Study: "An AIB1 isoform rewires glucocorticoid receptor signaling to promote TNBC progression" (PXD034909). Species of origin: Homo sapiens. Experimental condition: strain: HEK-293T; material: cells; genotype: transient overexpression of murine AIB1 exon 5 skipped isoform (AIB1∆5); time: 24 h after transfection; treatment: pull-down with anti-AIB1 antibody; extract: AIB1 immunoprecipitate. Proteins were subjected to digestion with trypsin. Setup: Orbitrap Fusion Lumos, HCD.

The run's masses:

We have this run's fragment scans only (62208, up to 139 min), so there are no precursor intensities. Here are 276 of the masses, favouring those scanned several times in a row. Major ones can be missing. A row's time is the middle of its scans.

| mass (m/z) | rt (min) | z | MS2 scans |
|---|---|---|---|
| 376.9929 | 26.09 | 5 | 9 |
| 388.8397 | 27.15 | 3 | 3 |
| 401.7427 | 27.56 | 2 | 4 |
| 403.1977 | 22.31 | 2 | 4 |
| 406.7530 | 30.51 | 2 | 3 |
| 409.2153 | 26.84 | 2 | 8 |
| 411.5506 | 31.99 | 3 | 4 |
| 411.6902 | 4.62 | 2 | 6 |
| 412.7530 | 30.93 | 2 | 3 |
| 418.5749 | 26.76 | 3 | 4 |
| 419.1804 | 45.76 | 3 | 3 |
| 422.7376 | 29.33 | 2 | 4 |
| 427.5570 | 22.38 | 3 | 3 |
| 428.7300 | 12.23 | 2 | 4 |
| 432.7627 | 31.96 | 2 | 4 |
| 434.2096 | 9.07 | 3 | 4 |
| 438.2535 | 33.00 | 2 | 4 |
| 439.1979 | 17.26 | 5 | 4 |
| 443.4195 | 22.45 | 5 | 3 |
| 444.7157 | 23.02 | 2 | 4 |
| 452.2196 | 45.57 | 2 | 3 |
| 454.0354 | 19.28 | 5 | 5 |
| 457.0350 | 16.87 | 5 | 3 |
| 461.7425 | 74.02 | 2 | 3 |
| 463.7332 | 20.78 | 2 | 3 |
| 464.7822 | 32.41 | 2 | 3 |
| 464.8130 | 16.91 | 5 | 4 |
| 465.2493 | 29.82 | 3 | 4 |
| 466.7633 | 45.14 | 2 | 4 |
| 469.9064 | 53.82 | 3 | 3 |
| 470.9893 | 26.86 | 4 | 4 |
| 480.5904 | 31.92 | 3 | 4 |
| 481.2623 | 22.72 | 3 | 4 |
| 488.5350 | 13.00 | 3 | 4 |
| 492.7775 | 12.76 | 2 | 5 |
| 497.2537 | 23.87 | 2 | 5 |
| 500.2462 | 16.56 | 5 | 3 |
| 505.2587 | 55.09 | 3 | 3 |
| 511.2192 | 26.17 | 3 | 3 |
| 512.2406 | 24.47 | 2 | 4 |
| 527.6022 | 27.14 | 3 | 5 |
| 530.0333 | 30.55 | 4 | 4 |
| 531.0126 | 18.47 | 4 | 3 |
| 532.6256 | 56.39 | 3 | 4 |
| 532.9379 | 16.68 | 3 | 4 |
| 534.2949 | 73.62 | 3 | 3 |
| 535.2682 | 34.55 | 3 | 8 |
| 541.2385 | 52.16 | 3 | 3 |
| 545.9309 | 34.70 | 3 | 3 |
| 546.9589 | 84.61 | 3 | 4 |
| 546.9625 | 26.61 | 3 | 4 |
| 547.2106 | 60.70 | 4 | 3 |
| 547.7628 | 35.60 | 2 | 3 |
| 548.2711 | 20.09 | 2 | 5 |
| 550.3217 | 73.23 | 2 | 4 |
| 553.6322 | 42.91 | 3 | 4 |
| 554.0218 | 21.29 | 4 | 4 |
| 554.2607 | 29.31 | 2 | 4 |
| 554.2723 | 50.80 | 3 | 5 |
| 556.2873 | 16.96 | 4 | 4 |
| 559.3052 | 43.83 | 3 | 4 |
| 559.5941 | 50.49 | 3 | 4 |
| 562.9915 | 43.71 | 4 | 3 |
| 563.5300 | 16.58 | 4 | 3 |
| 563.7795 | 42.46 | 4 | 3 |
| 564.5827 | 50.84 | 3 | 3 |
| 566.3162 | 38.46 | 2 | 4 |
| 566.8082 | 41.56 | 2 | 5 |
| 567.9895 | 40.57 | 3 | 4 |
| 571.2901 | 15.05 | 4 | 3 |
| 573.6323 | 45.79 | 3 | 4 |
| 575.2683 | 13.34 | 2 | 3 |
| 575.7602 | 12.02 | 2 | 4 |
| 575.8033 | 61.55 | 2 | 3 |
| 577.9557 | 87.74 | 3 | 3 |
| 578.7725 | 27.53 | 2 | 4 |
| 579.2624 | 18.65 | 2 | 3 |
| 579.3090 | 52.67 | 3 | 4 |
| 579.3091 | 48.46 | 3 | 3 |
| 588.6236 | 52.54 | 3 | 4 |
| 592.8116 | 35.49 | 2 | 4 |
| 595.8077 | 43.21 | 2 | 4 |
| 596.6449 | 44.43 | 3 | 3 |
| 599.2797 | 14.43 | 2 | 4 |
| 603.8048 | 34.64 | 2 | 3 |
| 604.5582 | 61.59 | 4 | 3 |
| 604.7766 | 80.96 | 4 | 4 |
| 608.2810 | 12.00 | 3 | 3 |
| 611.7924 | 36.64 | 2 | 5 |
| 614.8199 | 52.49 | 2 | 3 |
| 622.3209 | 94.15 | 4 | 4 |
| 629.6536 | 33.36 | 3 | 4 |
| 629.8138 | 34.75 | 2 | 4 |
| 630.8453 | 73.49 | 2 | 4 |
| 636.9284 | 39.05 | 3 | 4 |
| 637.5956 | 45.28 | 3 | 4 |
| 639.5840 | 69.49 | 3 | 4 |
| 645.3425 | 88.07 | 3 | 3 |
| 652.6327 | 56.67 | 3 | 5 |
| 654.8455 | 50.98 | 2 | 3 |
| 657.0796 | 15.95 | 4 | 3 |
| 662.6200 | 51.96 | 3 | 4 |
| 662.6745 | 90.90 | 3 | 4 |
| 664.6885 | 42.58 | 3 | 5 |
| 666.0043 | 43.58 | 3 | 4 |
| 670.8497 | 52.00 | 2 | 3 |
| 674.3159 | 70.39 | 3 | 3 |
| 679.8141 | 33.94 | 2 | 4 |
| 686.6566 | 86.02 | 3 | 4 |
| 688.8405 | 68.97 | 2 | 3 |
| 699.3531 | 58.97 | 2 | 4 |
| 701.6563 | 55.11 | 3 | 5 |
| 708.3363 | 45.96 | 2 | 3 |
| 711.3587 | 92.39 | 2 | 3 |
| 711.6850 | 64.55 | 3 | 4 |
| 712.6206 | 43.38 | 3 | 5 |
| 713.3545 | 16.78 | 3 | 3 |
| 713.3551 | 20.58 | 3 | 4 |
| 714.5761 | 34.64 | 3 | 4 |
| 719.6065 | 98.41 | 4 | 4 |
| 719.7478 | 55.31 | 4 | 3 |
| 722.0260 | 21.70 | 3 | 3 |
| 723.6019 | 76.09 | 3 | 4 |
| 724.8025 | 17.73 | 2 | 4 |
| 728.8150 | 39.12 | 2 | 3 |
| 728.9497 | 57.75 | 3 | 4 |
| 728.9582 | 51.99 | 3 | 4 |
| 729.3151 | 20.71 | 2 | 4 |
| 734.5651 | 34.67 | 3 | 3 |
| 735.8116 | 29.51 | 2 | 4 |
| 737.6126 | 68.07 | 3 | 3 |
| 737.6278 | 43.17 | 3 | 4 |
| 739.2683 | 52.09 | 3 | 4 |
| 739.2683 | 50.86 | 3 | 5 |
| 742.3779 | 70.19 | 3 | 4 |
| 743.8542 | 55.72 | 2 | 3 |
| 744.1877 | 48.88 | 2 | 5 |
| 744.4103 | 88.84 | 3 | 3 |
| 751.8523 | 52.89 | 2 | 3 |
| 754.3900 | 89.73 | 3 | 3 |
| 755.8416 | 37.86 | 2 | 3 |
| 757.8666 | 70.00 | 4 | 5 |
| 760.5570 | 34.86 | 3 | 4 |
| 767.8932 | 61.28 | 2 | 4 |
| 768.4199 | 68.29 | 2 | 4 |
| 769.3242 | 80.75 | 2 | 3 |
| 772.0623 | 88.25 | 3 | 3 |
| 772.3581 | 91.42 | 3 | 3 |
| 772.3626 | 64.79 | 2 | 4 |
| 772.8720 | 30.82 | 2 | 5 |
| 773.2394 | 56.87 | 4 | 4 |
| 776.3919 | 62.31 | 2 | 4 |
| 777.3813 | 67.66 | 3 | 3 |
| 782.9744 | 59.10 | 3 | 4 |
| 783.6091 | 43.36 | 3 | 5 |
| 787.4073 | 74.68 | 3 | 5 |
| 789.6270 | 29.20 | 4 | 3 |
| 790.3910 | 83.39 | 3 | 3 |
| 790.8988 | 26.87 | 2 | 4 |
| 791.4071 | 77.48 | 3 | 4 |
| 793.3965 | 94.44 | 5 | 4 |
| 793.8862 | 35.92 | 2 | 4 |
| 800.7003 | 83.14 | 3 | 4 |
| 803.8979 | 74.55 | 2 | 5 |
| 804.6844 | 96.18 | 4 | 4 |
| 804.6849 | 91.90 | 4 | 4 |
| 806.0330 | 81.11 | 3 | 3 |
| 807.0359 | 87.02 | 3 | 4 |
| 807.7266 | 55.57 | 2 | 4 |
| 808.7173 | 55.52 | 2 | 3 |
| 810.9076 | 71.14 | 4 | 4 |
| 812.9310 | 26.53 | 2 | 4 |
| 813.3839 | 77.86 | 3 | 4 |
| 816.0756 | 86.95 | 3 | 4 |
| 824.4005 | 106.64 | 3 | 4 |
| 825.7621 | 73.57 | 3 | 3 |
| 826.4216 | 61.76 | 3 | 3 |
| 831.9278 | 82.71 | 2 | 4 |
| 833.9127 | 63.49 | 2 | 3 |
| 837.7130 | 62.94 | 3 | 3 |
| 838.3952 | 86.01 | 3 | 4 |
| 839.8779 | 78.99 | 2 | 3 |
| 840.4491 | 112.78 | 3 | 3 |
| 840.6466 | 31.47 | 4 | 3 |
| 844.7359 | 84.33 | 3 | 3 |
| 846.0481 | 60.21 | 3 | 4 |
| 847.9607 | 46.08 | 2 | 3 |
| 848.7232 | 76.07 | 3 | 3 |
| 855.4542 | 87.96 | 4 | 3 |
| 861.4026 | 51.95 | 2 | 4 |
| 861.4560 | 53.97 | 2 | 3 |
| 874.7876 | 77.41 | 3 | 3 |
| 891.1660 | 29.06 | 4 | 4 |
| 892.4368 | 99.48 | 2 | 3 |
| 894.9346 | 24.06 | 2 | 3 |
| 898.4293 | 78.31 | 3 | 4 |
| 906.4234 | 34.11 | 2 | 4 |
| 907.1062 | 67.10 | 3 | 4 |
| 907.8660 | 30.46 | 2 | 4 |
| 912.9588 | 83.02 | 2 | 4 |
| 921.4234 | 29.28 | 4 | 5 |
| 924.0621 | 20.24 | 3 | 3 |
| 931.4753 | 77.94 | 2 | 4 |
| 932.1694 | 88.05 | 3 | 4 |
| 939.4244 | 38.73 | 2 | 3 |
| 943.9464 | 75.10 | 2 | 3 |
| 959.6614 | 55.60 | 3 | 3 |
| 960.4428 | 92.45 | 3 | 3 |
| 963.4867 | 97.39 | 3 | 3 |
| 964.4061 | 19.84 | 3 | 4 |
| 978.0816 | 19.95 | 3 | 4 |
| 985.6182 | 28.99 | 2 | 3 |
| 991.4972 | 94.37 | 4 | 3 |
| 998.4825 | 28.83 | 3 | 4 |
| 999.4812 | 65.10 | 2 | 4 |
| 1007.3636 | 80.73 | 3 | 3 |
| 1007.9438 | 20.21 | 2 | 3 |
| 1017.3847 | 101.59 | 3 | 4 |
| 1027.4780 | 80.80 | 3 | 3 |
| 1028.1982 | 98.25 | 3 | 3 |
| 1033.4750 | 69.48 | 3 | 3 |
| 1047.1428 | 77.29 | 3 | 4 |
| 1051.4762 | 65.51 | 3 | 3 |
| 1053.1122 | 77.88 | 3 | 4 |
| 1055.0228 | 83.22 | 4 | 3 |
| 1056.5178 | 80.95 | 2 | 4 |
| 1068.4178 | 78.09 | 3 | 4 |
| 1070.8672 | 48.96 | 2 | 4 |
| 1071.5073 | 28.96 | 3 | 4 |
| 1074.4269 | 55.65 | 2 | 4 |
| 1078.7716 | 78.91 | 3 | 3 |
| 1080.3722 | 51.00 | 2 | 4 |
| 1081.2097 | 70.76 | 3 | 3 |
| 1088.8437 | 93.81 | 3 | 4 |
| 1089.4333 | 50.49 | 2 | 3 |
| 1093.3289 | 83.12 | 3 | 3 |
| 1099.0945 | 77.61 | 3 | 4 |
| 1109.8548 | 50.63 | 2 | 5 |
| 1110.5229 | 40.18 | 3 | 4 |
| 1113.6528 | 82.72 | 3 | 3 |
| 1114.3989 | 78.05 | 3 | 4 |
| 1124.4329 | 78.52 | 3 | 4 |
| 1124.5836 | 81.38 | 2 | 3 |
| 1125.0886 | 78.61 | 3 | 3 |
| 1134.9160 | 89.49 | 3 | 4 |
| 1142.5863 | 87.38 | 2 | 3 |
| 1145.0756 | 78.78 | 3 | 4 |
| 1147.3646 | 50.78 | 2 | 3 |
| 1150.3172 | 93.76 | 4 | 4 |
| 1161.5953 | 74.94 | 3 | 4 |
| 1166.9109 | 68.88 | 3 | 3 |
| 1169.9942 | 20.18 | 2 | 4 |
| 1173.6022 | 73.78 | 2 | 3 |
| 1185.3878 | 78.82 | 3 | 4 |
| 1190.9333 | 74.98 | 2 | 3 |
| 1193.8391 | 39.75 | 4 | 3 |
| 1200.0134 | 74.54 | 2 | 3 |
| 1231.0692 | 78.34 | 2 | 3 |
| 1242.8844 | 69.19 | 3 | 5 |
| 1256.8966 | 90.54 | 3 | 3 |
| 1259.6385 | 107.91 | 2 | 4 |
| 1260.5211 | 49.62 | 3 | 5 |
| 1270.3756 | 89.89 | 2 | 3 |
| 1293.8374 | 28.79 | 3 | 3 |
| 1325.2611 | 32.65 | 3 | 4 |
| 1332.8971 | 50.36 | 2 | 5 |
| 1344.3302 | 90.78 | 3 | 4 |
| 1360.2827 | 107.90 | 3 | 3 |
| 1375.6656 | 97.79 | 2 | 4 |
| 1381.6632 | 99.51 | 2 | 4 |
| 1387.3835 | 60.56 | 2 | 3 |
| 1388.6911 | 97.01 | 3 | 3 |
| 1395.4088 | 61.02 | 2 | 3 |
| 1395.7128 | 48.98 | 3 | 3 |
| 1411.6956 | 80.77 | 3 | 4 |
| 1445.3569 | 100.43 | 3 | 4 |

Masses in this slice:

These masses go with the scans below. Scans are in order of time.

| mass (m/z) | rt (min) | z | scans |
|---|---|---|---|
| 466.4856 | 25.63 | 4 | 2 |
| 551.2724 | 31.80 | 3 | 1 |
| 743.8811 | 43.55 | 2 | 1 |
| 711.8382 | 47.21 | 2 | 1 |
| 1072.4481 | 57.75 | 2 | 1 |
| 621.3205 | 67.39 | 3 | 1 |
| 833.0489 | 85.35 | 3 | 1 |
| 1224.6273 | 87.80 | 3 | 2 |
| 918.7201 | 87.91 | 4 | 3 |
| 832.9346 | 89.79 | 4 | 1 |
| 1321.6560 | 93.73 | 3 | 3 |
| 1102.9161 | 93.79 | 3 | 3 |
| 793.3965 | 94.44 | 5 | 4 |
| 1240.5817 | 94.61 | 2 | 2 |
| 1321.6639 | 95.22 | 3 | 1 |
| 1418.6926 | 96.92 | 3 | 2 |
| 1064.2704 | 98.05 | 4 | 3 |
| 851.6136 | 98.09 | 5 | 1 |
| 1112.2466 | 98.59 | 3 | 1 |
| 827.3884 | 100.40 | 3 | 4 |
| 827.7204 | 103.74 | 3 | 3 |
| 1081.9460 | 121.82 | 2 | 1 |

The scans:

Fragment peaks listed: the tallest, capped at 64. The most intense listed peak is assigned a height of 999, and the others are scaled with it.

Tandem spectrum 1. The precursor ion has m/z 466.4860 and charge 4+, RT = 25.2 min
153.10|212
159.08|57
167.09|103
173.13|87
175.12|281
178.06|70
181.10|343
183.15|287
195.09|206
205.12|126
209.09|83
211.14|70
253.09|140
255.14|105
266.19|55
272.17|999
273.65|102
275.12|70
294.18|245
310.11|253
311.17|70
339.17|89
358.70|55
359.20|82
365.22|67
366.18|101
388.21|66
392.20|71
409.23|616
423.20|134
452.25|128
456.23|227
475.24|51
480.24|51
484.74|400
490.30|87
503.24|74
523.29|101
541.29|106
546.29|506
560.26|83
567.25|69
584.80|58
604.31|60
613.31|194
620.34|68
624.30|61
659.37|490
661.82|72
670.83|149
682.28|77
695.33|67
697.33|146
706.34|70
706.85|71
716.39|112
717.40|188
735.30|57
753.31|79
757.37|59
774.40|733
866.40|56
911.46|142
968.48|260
What it could be: not identified

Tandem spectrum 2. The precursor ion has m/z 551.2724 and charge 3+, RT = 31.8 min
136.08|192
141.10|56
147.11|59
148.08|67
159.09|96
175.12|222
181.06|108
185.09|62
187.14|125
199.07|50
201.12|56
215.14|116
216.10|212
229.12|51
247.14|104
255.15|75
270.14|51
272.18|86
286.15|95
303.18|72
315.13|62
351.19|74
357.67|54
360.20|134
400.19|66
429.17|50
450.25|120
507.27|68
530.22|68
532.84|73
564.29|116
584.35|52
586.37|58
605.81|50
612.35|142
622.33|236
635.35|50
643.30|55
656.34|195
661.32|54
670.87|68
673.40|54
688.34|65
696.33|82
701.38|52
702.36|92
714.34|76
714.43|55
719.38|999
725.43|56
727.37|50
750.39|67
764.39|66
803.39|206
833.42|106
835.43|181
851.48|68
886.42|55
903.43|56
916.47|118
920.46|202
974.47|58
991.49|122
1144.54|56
What it could be: {"SQSSGTLASNPATFQR": "high"}
Interpreted peaks:
175.12	y1
303.18	y2
450.25	y3
622.33	y5
719.38	y6
360.20	y6^2+
833.42	y7
920.46	y8
991.49	y9
216.10	b2
661.32	b7
286.15	y2-NH3
701.38	y6-H2O
702.36	y6-NH3
351.19	y6-H2O^2+
903.43	y8-NH3
974.47	y9-NH3
199.07	b2-NH3
429.17	b5-H2O
530.22	b6-H2O
643.30	b7-H2O
714.34	b8-H2O
187.14	internal TL-CO
215.14	internal TL
270.14	internal PAT

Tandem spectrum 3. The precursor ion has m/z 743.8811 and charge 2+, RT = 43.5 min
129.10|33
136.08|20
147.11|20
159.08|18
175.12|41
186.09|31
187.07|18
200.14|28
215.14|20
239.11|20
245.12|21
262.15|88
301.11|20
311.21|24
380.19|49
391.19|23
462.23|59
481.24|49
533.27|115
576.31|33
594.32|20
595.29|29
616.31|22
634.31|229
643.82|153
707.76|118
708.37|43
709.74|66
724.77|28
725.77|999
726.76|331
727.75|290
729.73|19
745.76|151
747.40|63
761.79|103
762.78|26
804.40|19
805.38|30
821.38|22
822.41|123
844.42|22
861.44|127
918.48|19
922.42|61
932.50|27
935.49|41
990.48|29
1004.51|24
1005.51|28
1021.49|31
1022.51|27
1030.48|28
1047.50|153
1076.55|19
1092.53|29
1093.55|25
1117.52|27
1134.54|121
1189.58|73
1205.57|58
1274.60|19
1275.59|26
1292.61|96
What it could be: {"VTPPAVTGSPEFER": "fairly high"}
Interpreted peaks:
175.12	y1
821.38	y7
922.42	y8
1021.49	y9
1092.53	y10
1189.58	y11
595.29	y11^2+
643.82	y12^2+

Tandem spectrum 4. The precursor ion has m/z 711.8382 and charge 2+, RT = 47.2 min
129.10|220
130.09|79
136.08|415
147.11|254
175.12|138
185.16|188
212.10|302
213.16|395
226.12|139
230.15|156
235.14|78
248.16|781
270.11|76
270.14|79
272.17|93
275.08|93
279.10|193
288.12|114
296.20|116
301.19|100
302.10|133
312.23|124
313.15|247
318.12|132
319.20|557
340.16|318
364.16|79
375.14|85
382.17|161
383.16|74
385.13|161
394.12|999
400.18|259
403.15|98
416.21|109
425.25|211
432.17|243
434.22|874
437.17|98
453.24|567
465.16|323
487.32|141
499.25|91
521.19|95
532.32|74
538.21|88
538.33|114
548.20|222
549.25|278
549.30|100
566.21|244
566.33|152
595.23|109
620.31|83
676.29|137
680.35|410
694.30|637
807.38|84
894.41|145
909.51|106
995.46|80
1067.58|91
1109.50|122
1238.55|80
What it could be: {"LAENTSC[+57.0215]DFLPR": "fairly high"}
Interpreted peaks:
175.12	y1
272.17	y2
532.32	y4
807.38	y6
894.41	y7
995.46	y8
1109.50	y9
1238.55	y10

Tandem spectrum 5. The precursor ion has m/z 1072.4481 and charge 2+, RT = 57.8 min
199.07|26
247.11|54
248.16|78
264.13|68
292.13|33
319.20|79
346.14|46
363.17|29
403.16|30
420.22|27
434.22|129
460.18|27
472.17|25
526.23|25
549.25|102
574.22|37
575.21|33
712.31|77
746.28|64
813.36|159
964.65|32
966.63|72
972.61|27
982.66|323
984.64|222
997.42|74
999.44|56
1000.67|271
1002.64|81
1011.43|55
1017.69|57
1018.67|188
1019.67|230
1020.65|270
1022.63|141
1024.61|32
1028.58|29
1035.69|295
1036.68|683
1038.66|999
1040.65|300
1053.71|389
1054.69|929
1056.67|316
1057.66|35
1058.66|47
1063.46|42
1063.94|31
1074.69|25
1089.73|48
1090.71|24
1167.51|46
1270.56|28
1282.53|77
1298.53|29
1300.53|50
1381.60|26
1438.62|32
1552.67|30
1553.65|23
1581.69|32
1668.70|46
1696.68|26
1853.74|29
What it could be: {"QYANDNGVDGE[-18.0106]WTYDDATK": "medium", "QYANDNGVD[-18.0106]GEWTYDDATK": "very low"}
Interpreted peaks, taking the likeliest candidate:
248.16	y2
319.20	y3
434.22	y4
549.25	y5
712.31	y6
813.36	y7
999.44	y8
1167.51	y10
1282.53	y11
1381.60	y12
1438.62	y13
292.13	b2
363.17	b3
346.14	b3-NH3
460.18	b4-NH3
574.22	b5-H2O
575.21	b5-NH3
746.28	b7-NH3
264.13	a2
1063.94	prec-NH3^2+

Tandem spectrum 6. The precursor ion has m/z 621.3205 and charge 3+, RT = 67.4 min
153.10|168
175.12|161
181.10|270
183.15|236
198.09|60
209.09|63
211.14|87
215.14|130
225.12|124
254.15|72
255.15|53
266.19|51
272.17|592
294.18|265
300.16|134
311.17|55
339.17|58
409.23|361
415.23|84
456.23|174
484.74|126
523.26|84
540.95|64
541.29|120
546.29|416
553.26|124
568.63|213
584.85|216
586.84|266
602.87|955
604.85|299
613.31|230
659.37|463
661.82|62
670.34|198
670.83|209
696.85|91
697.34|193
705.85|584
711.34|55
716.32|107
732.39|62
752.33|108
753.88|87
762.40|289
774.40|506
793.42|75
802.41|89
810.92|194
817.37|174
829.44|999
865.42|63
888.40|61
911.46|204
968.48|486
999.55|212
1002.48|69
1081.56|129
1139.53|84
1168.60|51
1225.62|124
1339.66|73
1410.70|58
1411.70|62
What it could be: {"EHVLQSSLSQEHKDPK": "low"}
Interpreted peaks:
968.48	y8
484.74	y8^2+
1081.56	y9
541.29	y9^2+
1168.60	y10
339.17	b6-NH3^2+

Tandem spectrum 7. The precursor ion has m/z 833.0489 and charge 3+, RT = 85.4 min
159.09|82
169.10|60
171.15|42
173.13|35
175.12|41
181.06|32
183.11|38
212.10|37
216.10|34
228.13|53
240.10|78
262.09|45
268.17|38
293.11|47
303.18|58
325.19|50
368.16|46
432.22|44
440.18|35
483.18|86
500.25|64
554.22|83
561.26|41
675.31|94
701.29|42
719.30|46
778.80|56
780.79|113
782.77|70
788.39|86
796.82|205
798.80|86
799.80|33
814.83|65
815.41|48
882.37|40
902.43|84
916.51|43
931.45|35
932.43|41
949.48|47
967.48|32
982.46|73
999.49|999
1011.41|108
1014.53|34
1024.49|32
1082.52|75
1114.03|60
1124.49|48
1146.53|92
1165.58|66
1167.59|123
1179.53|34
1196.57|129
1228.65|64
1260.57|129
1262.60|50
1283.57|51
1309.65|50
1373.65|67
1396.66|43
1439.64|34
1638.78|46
What it could be: {"EQQN[+0.9840]AFYEILNM[+15.9949]PNLNEEQR": "high"}
Interpreted peaks:
175.12	y1
303.18	y2
432.22	y3
561.26	y4
675.31	y5
788.39	y6
902.43	y7
999.49	y8
500.25	y8^2+
1146.53	y9
1260.57	y10
1373.65	y11
719.30	b6
882.37	b7
1011.41	b8
1124.49	b9
982.46	y8-NH3
1082.52	y9-CH4SO
1196.57	y10-CH4SO
1309.65	y11-CH4SO
240.10	b2-H2O
368.16	b3-H2O
483.18	b4-H2O
554.22	b5-H2O
701.29	b6-H2O
212.10	internal PN
228.13	internal LN
262.09	internal NM[+15.9949]
293.11	internal YE
325.19	internal PNL
440.18	internal FYE

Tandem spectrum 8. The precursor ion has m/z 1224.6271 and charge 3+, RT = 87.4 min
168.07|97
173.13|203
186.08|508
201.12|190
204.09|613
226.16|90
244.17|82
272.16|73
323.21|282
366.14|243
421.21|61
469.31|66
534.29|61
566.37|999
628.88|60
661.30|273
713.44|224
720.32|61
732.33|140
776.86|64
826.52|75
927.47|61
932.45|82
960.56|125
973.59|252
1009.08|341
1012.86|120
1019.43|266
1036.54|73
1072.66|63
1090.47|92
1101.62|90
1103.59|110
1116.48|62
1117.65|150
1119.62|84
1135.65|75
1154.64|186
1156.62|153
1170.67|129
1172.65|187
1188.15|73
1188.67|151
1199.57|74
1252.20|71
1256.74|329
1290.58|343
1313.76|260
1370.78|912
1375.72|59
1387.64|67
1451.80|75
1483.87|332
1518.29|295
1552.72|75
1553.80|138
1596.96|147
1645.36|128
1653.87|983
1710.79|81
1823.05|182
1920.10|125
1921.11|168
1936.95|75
What it could be: {"TVAPSTC[+57.0215]SKPTC[+57.0215]PPPELLGGPSVFIFPPKPK with O-linked sugar of composition HexNAc1Hex1 (+365.132 Da) (unlocalised)": "fairly high"}
Interpreted peaks:
244.17	y2
469.31	y4
566.37	y5
713.44	y6
826.52	y7
973.59	y8
1072.66	y9
1256.74	y11
628.88	y11^2+
1313.76	y12
1370.78	y13
1483.87	y14
1596.96	y15
1823.05	y17
1920.10	y18
960.56	y18^2+
1009.08	y19^2+
1188.15	y22^2+
1252.20	y23^2+
1375.72	y25^2+
1518.29	y28^2+
1553.80	y29^2+
201.12	b2
272.16	b3
932.45	b9
1290.58	b12
1387.64	b13
1710.79	b16
1936.95	b18
226.16	y2-H2O
173.13	a2
168.07	HexNAc-2H2O
186.08	HexNAc-H2O
204.09	HexNAc
366.14	HexHexNAc
1653.87	Y0^2+
323.21	internal PPK
421.21	internal PPPE
534.29	internal PPPEL
661.30	internal PSTC[+57.0215]SK
1921.11	y18 isotope

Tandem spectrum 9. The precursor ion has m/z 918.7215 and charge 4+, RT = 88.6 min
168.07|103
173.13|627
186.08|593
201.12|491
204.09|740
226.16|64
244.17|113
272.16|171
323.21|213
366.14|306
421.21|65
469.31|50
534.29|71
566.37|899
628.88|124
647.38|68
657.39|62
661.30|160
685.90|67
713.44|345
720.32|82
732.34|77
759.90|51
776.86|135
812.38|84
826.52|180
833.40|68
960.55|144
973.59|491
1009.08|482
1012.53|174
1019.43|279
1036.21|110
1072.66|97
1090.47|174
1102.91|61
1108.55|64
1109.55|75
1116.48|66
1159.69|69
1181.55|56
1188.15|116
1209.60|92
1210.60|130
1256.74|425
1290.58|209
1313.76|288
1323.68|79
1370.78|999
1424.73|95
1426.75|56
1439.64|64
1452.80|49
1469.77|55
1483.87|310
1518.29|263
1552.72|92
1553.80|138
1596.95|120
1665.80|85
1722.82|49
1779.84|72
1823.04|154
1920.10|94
What it could be: {"TVAPSTC[+57.0215]SKPTC[+57.0215]PPPELLGGPSVFIFPPKPK and O-linked sugar of composition HexNAc1Hex1 (+365.132 Da), position not fixed by the fragments": "fairly high"}
Interpreted peaks:
244.17	y2
469.31	y4
566.37	y5
713.44	y6
826.52	y7
973.59	y8
1072.66	y9
1159.69	y10
1256.74	y11
628.88	y11^2+
1313.76	y12
657.39	y12^2+
1370.78	y13
685.90	y13^2+
1483.87	y14
1596.95	y15
1823.04	y17
1920.10	y18
960.55	y18^2+
1009.08	y19^2+
1188.15	y22^2+
1469.77	y27^2+
1518.29	y28^2+
1012.53	y28^3+
1036.21	y29^3+
201.12	b2
272.16	b3
1290.58	b12
226.16	y2-H2O
173.13	a2
168.07	HexNAc-2H2O
186.08	HexNAc-H2O
204.09	HexNAc
366.14	HexHexNAc
1102.91	Y0^3+
323.21	internal PPK
421.21	internal PPPE
534.29	internal PPPEL
647.38	internal PPPELL
661.30	internal PSTC[+57.0215]SK

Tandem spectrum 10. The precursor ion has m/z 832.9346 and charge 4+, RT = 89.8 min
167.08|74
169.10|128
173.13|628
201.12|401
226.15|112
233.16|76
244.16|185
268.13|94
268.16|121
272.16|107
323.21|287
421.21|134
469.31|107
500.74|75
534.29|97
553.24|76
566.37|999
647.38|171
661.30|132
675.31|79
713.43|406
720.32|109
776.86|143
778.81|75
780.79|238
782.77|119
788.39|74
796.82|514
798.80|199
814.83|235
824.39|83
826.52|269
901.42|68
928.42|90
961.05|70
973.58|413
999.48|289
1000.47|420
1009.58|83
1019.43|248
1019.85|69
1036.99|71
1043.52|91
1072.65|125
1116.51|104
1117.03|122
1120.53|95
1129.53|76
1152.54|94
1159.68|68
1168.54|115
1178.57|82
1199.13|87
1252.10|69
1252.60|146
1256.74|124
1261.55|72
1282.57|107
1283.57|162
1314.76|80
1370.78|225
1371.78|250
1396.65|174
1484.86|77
What it could be: {"TVAPSTC[+57.0215]SKPTC[+57.0215]PPPELLGGPSVFIFPPKPK with a sodium ion in place of a proton (+21.982 Da) (unlocalised)": "low"}
Interpreted peaks:
244.16	y2
469.31	y4
566.37	y5
713.43	y6
826.52	y7
973.58	y8
1072.65	y9
1159.68	y10
1256.74	y11
1370.78	y13
1199.13	y22^2+
1019.85	y28^3+
1043.52	y29^3+
201.12	b2
272.16	b3
1036.99	b20^2+
1178.57	b23^2+
1252.10	b24^2+
226.15	y2-H2O
999.48	b19-H2O^2+
1120.53	b22-NH3^2+
173.13	a2
169.10	internal AP
268.16	internal VAP
323.21	internal PPK
661.30	internal PSTC[+57.0215]SK
1252.60	b24^2+ isotope
1371.78	y13 isotope

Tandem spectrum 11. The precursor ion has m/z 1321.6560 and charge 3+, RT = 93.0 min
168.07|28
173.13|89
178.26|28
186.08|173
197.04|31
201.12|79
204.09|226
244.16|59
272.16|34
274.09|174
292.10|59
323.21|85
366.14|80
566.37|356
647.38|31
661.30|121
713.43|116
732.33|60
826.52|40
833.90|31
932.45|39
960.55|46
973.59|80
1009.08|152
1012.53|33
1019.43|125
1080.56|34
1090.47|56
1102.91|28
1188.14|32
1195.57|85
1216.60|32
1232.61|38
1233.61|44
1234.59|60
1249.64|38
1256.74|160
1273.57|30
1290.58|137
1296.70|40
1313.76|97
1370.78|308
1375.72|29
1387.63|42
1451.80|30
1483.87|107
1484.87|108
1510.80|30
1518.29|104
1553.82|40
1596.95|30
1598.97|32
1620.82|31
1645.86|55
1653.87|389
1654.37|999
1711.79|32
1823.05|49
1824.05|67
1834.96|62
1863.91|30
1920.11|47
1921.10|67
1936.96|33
What it could be: {"TVAPSTC[+57.0215]SKPTC[+57.0215]PPPELLGGPSVFIFPPKPK plus O-linked sugar of composition HexNAc1Hex1NeuAc1 (+656.228 Da), site not determined": "fairly high"}
Interpreted peaks:
244.16	y2
566.37	y5
713.43	y6
826.52	y7
973.59	y8
1256.74	y11
1313.76	y12
1370.78	y13
1483.87	y14
1596.95	y15
1823.05	y17
1920.11	y18
960.55	y18^2+
1009.08	y19^2+
1188.14	y22^2+
1375.72	y25^2+
1518.29	y28^2+
1012.53	y28^3+
1553.82	y29^2+
201.12	b2
272.16	b3
932.45	b9
1290.58	b12
1387.63	b13
1936.96	b18
173.13	a2
168.07	HexNAc-2H2O
186.08	HexNAc-H2O
204.09	HexNAc
274.09	NeuAc-H2O
292.10	NeuAc
366.14	HexHexNAc
1102.91	Y0^3+
1653.87	Y0^2+
323.21	internal PPK
647.38	internal PPPELL
661.30	internal PSTC[+57.0215]SK
1484.87	y14 isotope
1654.37	Y0^2+ isotope
1824.05	y17 isotope
1921.10	y18 isotope

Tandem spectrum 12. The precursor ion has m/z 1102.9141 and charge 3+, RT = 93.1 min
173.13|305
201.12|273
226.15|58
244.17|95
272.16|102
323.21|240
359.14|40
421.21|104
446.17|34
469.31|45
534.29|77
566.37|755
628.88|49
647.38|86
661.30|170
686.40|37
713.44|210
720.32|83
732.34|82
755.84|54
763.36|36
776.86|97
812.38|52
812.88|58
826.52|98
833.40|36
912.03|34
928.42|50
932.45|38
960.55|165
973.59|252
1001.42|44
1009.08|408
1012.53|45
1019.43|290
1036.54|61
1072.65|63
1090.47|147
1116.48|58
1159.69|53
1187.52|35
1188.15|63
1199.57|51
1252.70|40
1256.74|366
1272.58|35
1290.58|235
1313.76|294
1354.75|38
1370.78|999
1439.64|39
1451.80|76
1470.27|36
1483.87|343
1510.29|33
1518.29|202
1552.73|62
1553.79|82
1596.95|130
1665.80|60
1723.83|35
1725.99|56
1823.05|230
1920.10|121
What it could be: {"TVAPSTC[+57.0215]SKPTC[+57.0215]PPPELLGGPSVFIFPPKPK": "high"}
Interpreted peaks:
244.17	y2
469.31	y4
566.37	y5
713.44	y6
826.52	y7
973.59	y8
1072.65	y9
1159.69	y10
1256.74	y11
628.88	y11^2+
1313.76	y12
1370.78	y13
1483.87	y14
1596.95	y15
1725.99	y16
1823.05	y17
912.03	y17^2+
1920.10	y18
960.55	y18^2+
1009.08	y19^2+
1188.15	y22^2+
1518.29	y28^2+
1012.53	y28^3+
201.12	b2
272.16	b3
932.45	b9
1290.58	b12
226.15	y2-H2O
1272.58	b12-H2O
173.13	a2
323.21	internal PPK
359.14	internal PTC[+57.0215]
421.21	internal PPPE
446.17	internal PSTC[+57.0215]
534.29	internal PPPEL
647.38	internal PPPELL
661.30	internal PSTC[+57.0215]SK

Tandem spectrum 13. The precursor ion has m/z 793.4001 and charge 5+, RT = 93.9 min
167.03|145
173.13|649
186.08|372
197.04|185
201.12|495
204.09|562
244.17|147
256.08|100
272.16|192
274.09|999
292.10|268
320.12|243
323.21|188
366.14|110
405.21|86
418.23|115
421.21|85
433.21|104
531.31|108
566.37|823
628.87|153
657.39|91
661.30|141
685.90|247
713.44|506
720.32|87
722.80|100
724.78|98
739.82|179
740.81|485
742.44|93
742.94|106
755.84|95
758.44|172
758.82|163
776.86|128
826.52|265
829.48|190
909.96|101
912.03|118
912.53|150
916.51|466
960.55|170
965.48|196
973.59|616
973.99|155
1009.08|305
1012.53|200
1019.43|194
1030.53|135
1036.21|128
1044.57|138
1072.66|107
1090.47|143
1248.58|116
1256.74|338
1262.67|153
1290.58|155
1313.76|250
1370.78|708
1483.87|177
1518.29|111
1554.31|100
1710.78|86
What it could be: not identified

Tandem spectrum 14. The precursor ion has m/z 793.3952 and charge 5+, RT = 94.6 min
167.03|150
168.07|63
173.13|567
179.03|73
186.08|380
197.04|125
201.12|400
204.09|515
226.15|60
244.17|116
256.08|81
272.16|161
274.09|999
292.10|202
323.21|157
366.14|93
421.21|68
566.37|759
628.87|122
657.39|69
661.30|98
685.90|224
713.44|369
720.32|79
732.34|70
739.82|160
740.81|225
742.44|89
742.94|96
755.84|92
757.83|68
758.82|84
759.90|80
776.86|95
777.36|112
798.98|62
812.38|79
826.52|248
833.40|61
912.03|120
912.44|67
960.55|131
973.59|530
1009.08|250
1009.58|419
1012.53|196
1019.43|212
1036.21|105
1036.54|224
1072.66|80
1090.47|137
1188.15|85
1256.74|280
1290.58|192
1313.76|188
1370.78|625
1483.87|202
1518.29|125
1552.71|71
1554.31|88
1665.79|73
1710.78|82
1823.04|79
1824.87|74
What it could be: none found

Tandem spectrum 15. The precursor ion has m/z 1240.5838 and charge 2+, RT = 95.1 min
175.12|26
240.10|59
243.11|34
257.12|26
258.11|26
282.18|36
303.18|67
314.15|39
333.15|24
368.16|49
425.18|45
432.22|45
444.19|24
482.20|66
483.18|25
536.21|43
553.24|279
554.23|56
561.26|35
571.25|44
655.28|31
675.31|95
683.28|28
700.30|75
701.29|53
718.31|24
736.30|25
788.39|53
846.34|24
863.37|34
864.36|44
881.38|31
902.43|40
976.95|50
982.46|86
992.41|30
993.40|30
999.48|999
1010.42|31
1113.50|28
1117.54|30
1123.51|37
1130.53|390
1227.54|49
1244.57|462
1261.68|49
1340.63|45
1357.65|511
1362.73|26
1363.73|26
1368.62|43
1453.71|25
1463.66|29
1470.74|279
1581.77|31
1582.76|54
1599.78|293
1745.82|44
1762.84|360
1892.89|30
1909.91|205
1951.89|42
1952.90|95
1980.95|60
Compared with scan 7, this peptide measures about 16.97 Da lighter. Shared peaks include scan 7's y1, y2, y3, y4, y5, y6, y7 and y8.
What it could be: {"EQQNAFYEILNMPNLNEEQR": "high"}
Interpreted peaks:
175.12	y1
303.18	y2
432.22	y3
561.26	y4
675.31	y5
788.39	y6
902.43	y7
999.48	y8
1130.53	y9
1244.57	y10
1357.65	y11
1470.74	y12
1599.78	y13
1762.84	y14
1909.91	y15
1980.95	y16
258.11	b2
571.25	b5
718.31	b6
881.38	b7
1010.42	b8
1123.51	b9
982.46	y8-NH3
1113.50	y9-NH3
1227.54	y10-NH3
1340.63	y11-NH3
1453.71	y12-NH3
1581.77	y13-H2O
1582.76	y13-NH3
1745.82	y14-NH3
1892.89	y15-NH3
240.10	b2-H2O
368.16	b3-H2O
482.20	b4-H2O
483.18	b4-NH3
553.24	b5-H2O
700.30	b6-H2O
701.29	b6-NH3
863.37	b7-H2O
864.36	b7-NH3
992.41	b8-H2O
993.40	b8-NH3
1463.66	b12-H2O
243.11	internal QN
257.12	internal QQ
314.15	internal QNA
333.15	internal NAF

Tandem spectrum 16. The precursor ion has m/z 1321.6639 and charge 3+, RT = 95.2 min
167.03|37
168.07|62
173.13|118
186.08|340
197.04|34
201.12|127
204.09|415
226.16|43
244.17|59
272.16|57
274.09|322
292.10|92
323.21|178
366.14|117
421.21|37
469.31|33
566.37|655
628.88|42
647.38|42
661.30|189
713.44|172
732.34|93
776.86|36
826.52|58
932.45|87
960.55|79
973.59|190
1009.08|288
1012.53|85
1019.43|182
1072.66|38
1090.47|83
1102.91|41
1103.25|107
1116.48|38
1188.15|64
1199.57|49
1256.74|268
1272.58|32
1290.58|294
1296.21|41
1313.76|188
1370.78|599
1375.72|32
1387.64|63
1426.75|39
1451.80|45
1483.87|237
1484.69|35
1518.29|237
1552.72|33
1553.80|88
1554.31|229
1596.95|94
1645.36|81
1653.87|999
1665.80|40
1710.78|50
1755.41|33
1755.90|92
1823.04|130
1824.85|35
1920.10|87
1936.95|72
What it could be: {"TVAPSTC[+57.0215]SKPTC[+57.0215]PPPELLGGPSVFIFPPKPK, carrying O-linked sugar of composition HexNAc1Hex1NeuAc1 (+656.228 Da) at an undetermined site": "fairly high"}
Interpreted peaks:
244.17	y2
469.31	y4
566.37	y5
713.44	y6
826.52	y7
973.59	y8
1072.66	y9
1256.74	y11
628.88	y11^2+
1313.76	y12
1370.78	y13
1483.87	y14
1596.95	y15
1823.04	y17
1920.10	y18
960.55	y18^2+
1009.08	y19^2+
1188.15	y22^2+
1375.72	y25^2+
1518.29	y28^2+
1012.53	y28^3+
1553.80	y29^2+
201.12	b2
272.16	b3
932.45	b9
1290.58	b12
1387.64	b13
1484.69	b14
1710.78	b16
1936.95	b18
226.16	y2-H2O
1272.58	b12-H2O
173.13	a2
168.07	HexNAc-2H2O
186.08	HexNAc-H2O
204.09	HexNAc
274.09	NeuAc-H2O
292.10	NeuAc
366.14	HexHexNAc
1102.91	Y0^3+
1653.87	Y0^2+
1755.41	Y1^2+
323.21	internal PPK
421.21	internal PPPE
647.38	internal PPPELL
661.30	internal PSTC[+57.0215]SK
1103.25	Y0^3+ isotope
1554.31	y29^2+ isotope
1755.90	Y1^2+ isotope

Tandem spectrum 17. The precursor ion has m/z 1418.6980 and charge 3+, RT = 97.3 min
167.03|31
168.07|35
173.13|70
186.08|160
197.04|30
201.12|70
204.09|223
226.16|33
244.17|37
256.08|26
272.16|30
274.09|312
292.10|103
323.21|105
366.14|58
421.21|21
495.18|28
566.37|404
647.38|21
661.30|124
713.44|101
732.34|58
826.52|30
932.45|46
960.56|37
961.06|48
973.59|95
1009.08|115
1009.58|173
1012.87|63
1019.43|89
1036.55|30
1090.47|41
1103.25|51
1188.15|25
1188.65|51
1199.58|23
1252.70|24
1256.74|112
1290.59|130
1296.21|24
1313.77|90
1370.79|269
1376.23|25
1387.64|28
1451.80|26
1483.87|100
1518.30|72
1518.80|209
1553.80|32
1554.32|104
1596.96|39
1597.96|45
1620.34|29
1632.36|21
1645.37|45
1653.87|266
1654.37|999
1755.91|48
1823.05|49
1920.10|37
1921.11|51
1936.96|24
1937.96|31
What it could be: {"TVAPSTC[+57.0215]SKPTC[+57.0215]PPPELLGGPSVFIFPPKPK with O-linked sugar of composition HexNAc1Hex1NeuAc2 (+947.323 Da) (unlocalised)": "fairly high"}
Interpreted peaks:
244.17	y2
566.37	y5
713.44	y6
826.52	y7
973.59	y8
1256.74	y11
1313.77	y12
1370.79	y13
1483.87	y14
1596.96	y15
1823.05	y17
1920.10	y18
960.56	y18^2+
1009.08	y19^2+
1188.15	y22^2+
1518.30	y28^2+
1553.80	y29^2+
201.12	b2
272.16	b3
932.45	b9
1290.59	b12
1387.64	b13
1936.96	b18
226.16	y2-H2O
173.13	a2
168.07	HexNAc-2H2O
186.08	HexNAc-H2O
204.09	HexNAc
274.09	NeuAc-H2O
292.10	NeuAc
366.14	HexHexNAc
1653.87	Y0^2+
323.21	internal PPK
421.21	internal PPPE
647.38	internal PPPELL
661.30	internal PSTC[+57.0215]SK
961.06	y18^2+ isotope
1009.58	y19^2+ isotope
1188.65	y22^2+ isotope
1518.80	y28^2+ isotope
1554.32	y29^2+ isotope
1597.96	y15 isotope
1654.37	Y0^2+ isotope
1921.11	y18 isotope
1937.96	b18 isotope

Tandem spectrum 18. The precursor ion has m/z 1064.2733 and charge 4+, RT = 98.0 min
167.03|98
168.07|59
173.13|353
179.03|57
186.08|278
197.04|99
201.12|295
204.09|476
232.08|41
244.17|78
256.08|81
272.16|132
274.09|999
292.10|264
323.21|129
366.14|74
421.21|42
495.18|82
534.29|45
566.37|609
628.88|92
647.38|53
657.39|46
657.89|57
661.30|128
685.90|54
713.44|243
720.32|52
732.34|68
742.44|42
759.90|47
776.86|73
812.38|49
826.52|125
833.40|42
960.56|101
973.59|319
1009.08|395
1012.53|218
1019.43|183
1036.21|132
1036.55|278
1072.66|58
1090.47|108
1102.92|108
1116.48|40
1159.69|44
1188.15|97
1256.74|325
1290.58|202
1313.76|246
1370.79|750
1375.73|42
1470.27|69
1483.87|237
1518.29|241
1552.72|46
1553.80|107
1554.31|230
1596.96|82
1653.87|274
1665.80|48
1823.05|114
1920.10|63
What it could be: {"TVAPSTC[+57.0215]SKPTC[+57.0215]PPPELLGGPSVFIFPPKPK plus O-linked sugar of composition HexNAc1Hex1NeuAc2 (+947.323 Da), site not determined": "fairly high"}
Interpreted peaks:
244.17	y2
566.37	y5
713.44	y6
826.52	y7
973.59	y8
1072.66	y9
1159.69	y10
1256.74	y11
628.88	y11^2+
1313.76	y12
657.39	y12^2+
1370.79	y13
685.90	y13^2+
1483.87	y14
742.44	y14^2+
1596.96	y15
1823.05	y17
1920.10	y18
960.56	y18^2+
1009.08	y19^2+
1188.15	y22^2+
1375.73	y25^2+
1518.29	y28^2+
1012.53	y28^3+
1553.80	y29^2+
1036.21	y29^3+
201.12	b2
272.16	b3
1290.58	b12
173.13	a2
168.07	HexNAc-2H2O
186.08	HexNAc-H2O
204.09	HexNAc
274.09	NeuAc-H2O
292.10	NeuAc
366.14	HexHexNAc
1102.92	Y0^3+
1653.87	Y0^2+
323.21	internal PPK
421.21	internal PPPE
534.29	internal PPPEL
647.38	internal PPPELL
661.30	internal PSTC[+57.0215]SK
657.89	y12^2+ isotope
1036.55	y29^3+ isotope
1554.31	y29^2+ isotope

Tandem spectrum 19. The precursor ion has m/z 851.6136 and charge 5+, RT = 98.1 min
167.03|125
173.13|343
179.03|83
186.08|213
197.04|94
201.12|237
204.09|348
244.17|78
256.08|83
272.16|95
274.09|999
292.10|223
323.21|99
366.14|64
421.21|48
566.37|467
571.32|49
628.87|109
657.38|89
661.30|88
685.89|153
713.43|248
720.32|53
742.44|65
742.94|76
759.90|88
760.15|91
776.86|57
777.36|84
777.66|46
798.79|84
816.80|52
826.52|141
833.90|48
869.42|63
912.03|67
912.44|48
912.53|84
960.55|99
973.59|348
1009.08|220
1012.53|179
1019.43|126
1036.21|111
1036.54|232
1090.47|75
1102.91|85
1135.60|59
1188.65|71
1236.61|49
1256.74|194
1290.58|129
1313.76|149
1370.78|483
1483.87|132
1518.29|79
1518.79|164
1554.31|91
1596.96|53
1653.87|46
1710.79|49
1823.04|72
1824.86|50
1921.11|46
What it could be: {"TVAPSTC[+57.0215]SKPTC[+57.0215]PPPELLGGPSVFIFPPKPK + O-linked sugar of composition HexNAc1Hex1NeuAc2 (+947.323 Da) (site open)": "fairly high"}
Interpreted peaks:
244.17	y2
566.37	y5
713.43	y6
826.52	y7
973.59	y8
1256.74	y11
628.87	y11^2+
1313.76	y12
657.38	y12^2+
1370.78	y13
685.89	y13^2+
1483.87	y14
742.44	y14^2+
1596.96	y15
1823.04	y17
912.03	y17^2+
960.55	y18^2+
1009.08	y19^2+
1518.29	y28^2+
1012.53	y28^3+
1036.21	y29^3+
201.12	b2
272.16	b3
1290.58	b12
1710.79	b16
912.44	b17^2+
173.13	a2
186.08	HexNAc-H2O
204.09	HexNAc
274.09	NeuAc-H2O
292.10	NeuAc
366.14	HexHexNAc
1102.91	Y0^3+
1653.87	Y0^2+
323.21	internal PPK
421.21	internal PPPE
661.30	internal PSTC[+57.0215]SK
742.94	y14^2+ isotope
912.53	y17^2+ isotope
1036.54	y29^3+ isotope
1518.79	y28^2+ isotope

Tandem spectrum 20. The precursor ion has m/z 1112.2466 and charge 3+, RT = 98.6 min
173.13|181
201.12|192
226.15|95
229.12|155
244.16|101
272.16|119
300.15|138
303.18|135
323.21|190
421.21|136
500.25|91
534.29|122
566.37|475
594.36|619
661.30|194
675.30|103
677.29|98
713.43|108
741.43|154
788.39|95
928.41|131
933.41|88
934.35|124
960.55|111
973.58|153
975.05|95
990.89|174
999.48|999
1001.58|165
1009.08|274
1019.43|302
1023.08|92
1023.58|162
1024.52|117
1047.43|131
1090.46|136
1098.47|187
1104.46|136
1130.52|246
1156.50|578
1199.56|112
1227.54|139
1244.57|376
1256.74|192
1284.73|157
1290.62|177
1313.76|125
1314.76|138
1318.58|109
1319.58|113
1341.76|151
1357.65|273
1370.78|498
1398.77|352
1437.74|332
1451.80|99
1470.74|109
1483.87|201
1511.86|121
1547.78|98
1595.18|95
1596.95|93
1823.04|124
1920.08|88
What it could be: none found

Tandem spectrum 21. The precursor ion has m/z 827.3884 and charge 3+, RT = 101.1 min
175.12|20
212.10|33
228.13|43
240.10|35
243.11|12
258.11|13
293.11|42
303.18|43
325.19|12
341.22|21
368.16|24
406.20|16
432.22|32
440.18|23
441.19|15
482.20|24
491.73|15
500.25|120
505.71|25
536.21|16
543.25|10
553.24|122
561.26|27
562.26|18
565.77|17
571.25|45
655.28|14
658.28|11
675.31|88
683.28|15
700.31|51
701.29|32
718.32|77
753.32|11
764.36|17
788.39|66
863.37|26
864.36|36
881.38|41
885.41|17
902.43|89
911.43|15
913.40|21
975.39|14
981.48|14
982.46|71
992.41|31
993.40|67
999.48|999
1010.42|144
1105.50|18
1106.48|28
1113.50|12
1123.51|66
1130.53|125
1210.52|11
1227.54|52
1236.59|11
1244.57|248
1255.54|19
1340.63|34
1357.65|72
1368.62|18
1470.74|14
Same neutral mass as scan 15, at another charge, but 6 min later. Shared peaks include scan 15's y5, y6, y7, y8, y9, y10, y11 and y12.
What it could be: {"EQQNAFYEILNMPNLNEEQR": "high"}
Interpreted peaks:
175.12	y1
303.18	y2
432.22	y3
561.26	y4
675.31	y5
788.39	y6
902.43	y7
999.48	y8
500.25	y8^2+
1130.53	y9
565.77	y9^2+
1244.57	y10
1357.65	y11
1470.74	y12
258.11	b2
571.25	b5
718.32	b6
881.38	b7
1010.42	b8
1123.51	b9
1236.59	b10
543.25	y4-H2O
658.28	y5-NH3
885.41	y7-NH3
981.48	y8-H2O
982.46	y8-NH3
491.73	y8-NH3^2+
1113.50	y9-NH3
1227.54	y10-NH3
1340.63	y11-NH3
240.10	b2-H2O
368.16	b3-H2O
482.20	b4-H2O
553.24	b5-H2O
700.31	b6-H2O
701.29	b6-NH3
863.37	b7-H2O
864.36	b7-NH3
992.41	b8-H2O
993.40	b8-NH3
1105.50	b9-H2O
1106.48	b9-NH3
212.10	internal PN
228.13	internal LN
243.11	internal QN
293.11	internal YE
325.19	internal PNL
341.22	internal ILN
406.20	internal YEI
440.18	internal FYE

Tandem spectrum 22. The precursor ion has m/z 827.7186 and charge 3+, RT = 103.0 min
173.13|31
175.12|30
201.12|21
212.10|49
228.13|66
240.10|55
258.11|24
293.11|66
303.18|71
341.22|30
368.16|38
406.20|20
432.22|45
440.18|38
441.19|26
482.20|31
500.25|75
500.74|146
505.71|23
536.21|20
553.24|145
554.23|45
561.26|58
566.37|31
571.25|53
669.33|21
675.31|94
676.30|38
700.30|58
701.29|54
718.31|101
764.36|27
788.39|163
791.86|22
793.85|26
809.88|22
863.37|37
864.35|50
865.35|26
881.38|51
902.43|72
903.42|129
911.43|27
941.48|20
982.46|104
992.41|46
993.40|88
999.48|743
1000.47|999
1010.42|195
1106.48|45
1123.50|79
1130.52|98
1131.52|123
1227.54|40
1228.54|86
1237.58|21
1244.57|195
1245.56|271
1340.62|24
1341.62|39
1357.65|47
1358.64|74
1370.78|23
What it could be: {"EQQNAFYEILNMPNLNEEQR with an M+1 precursor": "low", "EQQNAFYEILN[+0.9840]MPNLNEEQR": "very low", "EQQNAFYEILNMPN[+0.9840]LNEEQR": "very low"}
Interpreted peaks, taking the likeliest candidate:
175.12	y1
303.18	y2
432.22	y3
561.26	y4
675.31	y5
788.39	y6
902.43	y7
999.48	y8
500.25	y8^2+
1130.52	y9
1244.57	y10
1357.65	y11
258.11	b2
571.25	b5
718.31	b6
881.38	b7
1010.42	b8
1123.50	b9
982.46	y8-NH3
1227.54	y10-NH3
1340.62	y11-NH3
240.10	b2-H2O
368.16	b3-H2O
482.20	b4-H2O
553.24	b5-H2O
700.30	b6-H2O
701.29	b6-NH3
863.37	b7-H2O
864.35	b7-NH3
992.41	b8-H2O
993.40	b8-NH3
1106.48	b9-NH3
212.10	internal PN
228.13	internal LN
293.11	internal YE
341.22	internal ILN
406.20	internal YEI
440.18	internal FYE
1228.54	y10-NH3 isotope
1341.62	y11-NH3 isotope
1358.64	y11 isotope

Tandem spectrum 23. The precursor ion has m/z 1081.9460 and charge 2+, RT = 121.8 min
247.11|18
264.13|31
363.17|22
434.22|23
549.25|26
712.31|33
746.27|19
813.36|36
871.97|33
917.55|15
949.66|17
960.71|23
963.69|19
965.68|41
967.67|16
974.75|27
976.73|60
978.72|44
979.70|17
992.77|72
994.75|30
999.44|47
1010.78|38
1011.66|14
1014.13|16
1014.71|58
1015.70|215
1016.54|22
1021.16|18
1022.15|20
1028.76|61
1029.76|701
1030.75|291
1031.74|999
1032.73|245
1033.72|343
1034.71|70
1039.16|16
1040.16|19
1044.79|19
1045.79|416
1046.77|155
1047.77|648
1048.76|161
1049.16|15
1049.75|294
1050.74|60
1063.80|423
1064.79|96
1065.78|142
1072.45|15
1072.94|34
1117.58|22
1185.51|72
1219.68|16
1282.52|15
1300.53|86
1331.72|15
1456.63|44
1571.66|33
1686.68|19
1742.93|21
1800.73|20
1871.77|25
What it could be: {"QYANDN[+0.9840]GVDGEWTYDDATK": "fairly high"}
Interpreted peaks:
434.22	y4
549.25	y5
712.31	y6
813.36	y7
999.44	y8
1185.51	y10
1300.53	y11
1456.63	y13
1571.66	y14
1686.68	y15
1800.73	y16
1871.77	y17
363.17	b3
1282.52	y11-H2O
746.27	b7-H2O
264.13	a2
1072.94	prec-H2O^2+

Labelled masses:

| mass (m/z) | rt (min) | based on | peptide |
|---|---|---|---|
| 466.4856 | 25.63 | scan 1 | unlabelled |
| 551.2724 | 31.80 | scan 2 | SQSSGTLASNPATFQR |
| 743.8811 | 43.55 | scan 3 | VTPPAVTGSPEFER |
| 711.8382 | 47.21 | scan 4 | LAENTSC[+57.0215]DFLPR |
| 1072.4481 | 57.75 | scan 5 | QYANDNGVDGE[-18.0106]WTYDDATK (site uncertain) |
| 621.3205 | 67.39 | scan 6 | EHVLQSSLSQEHKDPK (only a guess) |
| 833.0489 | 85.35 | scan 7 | EQQN[+0.9840]AFYEILNM[+15.9949]PNLNEEQR |
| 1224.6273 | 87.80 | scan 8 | TVAPSTC[+57.0215]SKPTC[+57.0215]PPPELLGGPSVFIFPPKPK and O-linked sugar of composition HexNAc1Hex1 (+365.132 Da), position not fixed by the fragments |
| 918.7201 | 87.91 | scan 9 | TVAPSTC[+57.0215]SKPTC[+57.0215]PPPELLGGPSVFIFPPKPK and O-linked sugar of composition HexNAc1Hex1 (+365.132 Da), position not fixed by the fragments |
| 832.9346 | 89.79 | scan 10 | TVAPSTC[+57.0215]SKPTC[+57.0215]PPPELLGGPSVFIFPPKPK + a sodium ion in place of a proton (+21.982 Da) (site open) (only a guess) |
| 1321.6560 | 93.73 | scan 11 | TVAPSTC[+57.0215]SKPTC[+57.0215]PPPELLGGPSVFIFPPKPK plus O-linked sugar of composition HexNAc1Hex1NeuAc1 (+656.228 Da), site not determined |
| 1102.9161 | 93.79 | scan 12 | TVAPSTC[+57.0215]SKPTC[+57.0215]PPPELLGGPSVFIFPPKPK |
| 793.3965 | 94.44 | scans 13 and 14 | unlabelled |
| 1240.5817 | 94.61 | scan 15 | EQQNAFYEILNMPNLNEEQR |
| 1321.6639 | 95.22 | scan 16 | TVAPSTC[+57.0215]SKPTC[+57.0215]PPPELLGGPSVFIFPPKPK with O-linked sugar of composition HexNAc1Hex1NeuAc1 (+656.228 Da); the site is not settled |
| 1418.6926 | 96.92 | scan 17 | TVAPSTC[+57.0215]SKPTC[+57.0215]PPPELLGGPSVFIFPPKPK with O-linked sugar of composition HexNAc1Hex1NeuAc2 (+947.323 Da); the site is not settled |
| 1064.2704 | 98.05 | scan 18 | TVAPSTC[+57.0215]SKPTC[+57.0215]PPPELLGGPSVFIFPPKPK plus O-linked sugar of composition HexNAc1Hex1NeuAc2 (+947.323 Da), site not determined |
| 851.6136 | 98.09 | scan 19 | TVAPSTC[+57.0215]SKPTC[+57.0215]PPPELLGGPSVFIFPPKPK plus O-linked sugar of composition HexNAc1Hex1NeuAc2 (+947.323 Da), site not determined |
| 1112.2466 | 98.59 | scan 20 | unlabelled |
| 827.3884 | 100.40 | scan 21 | EQQNAFYEILNMPNLNEEQR |
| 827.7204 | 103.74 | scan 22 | EQQNAFYEILNMPNLNEEQR with an M+1 precursor (modification uncertain) |
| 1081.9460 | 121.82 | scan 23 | QYANDN[+0.9840]GVDGEWTYDDATK |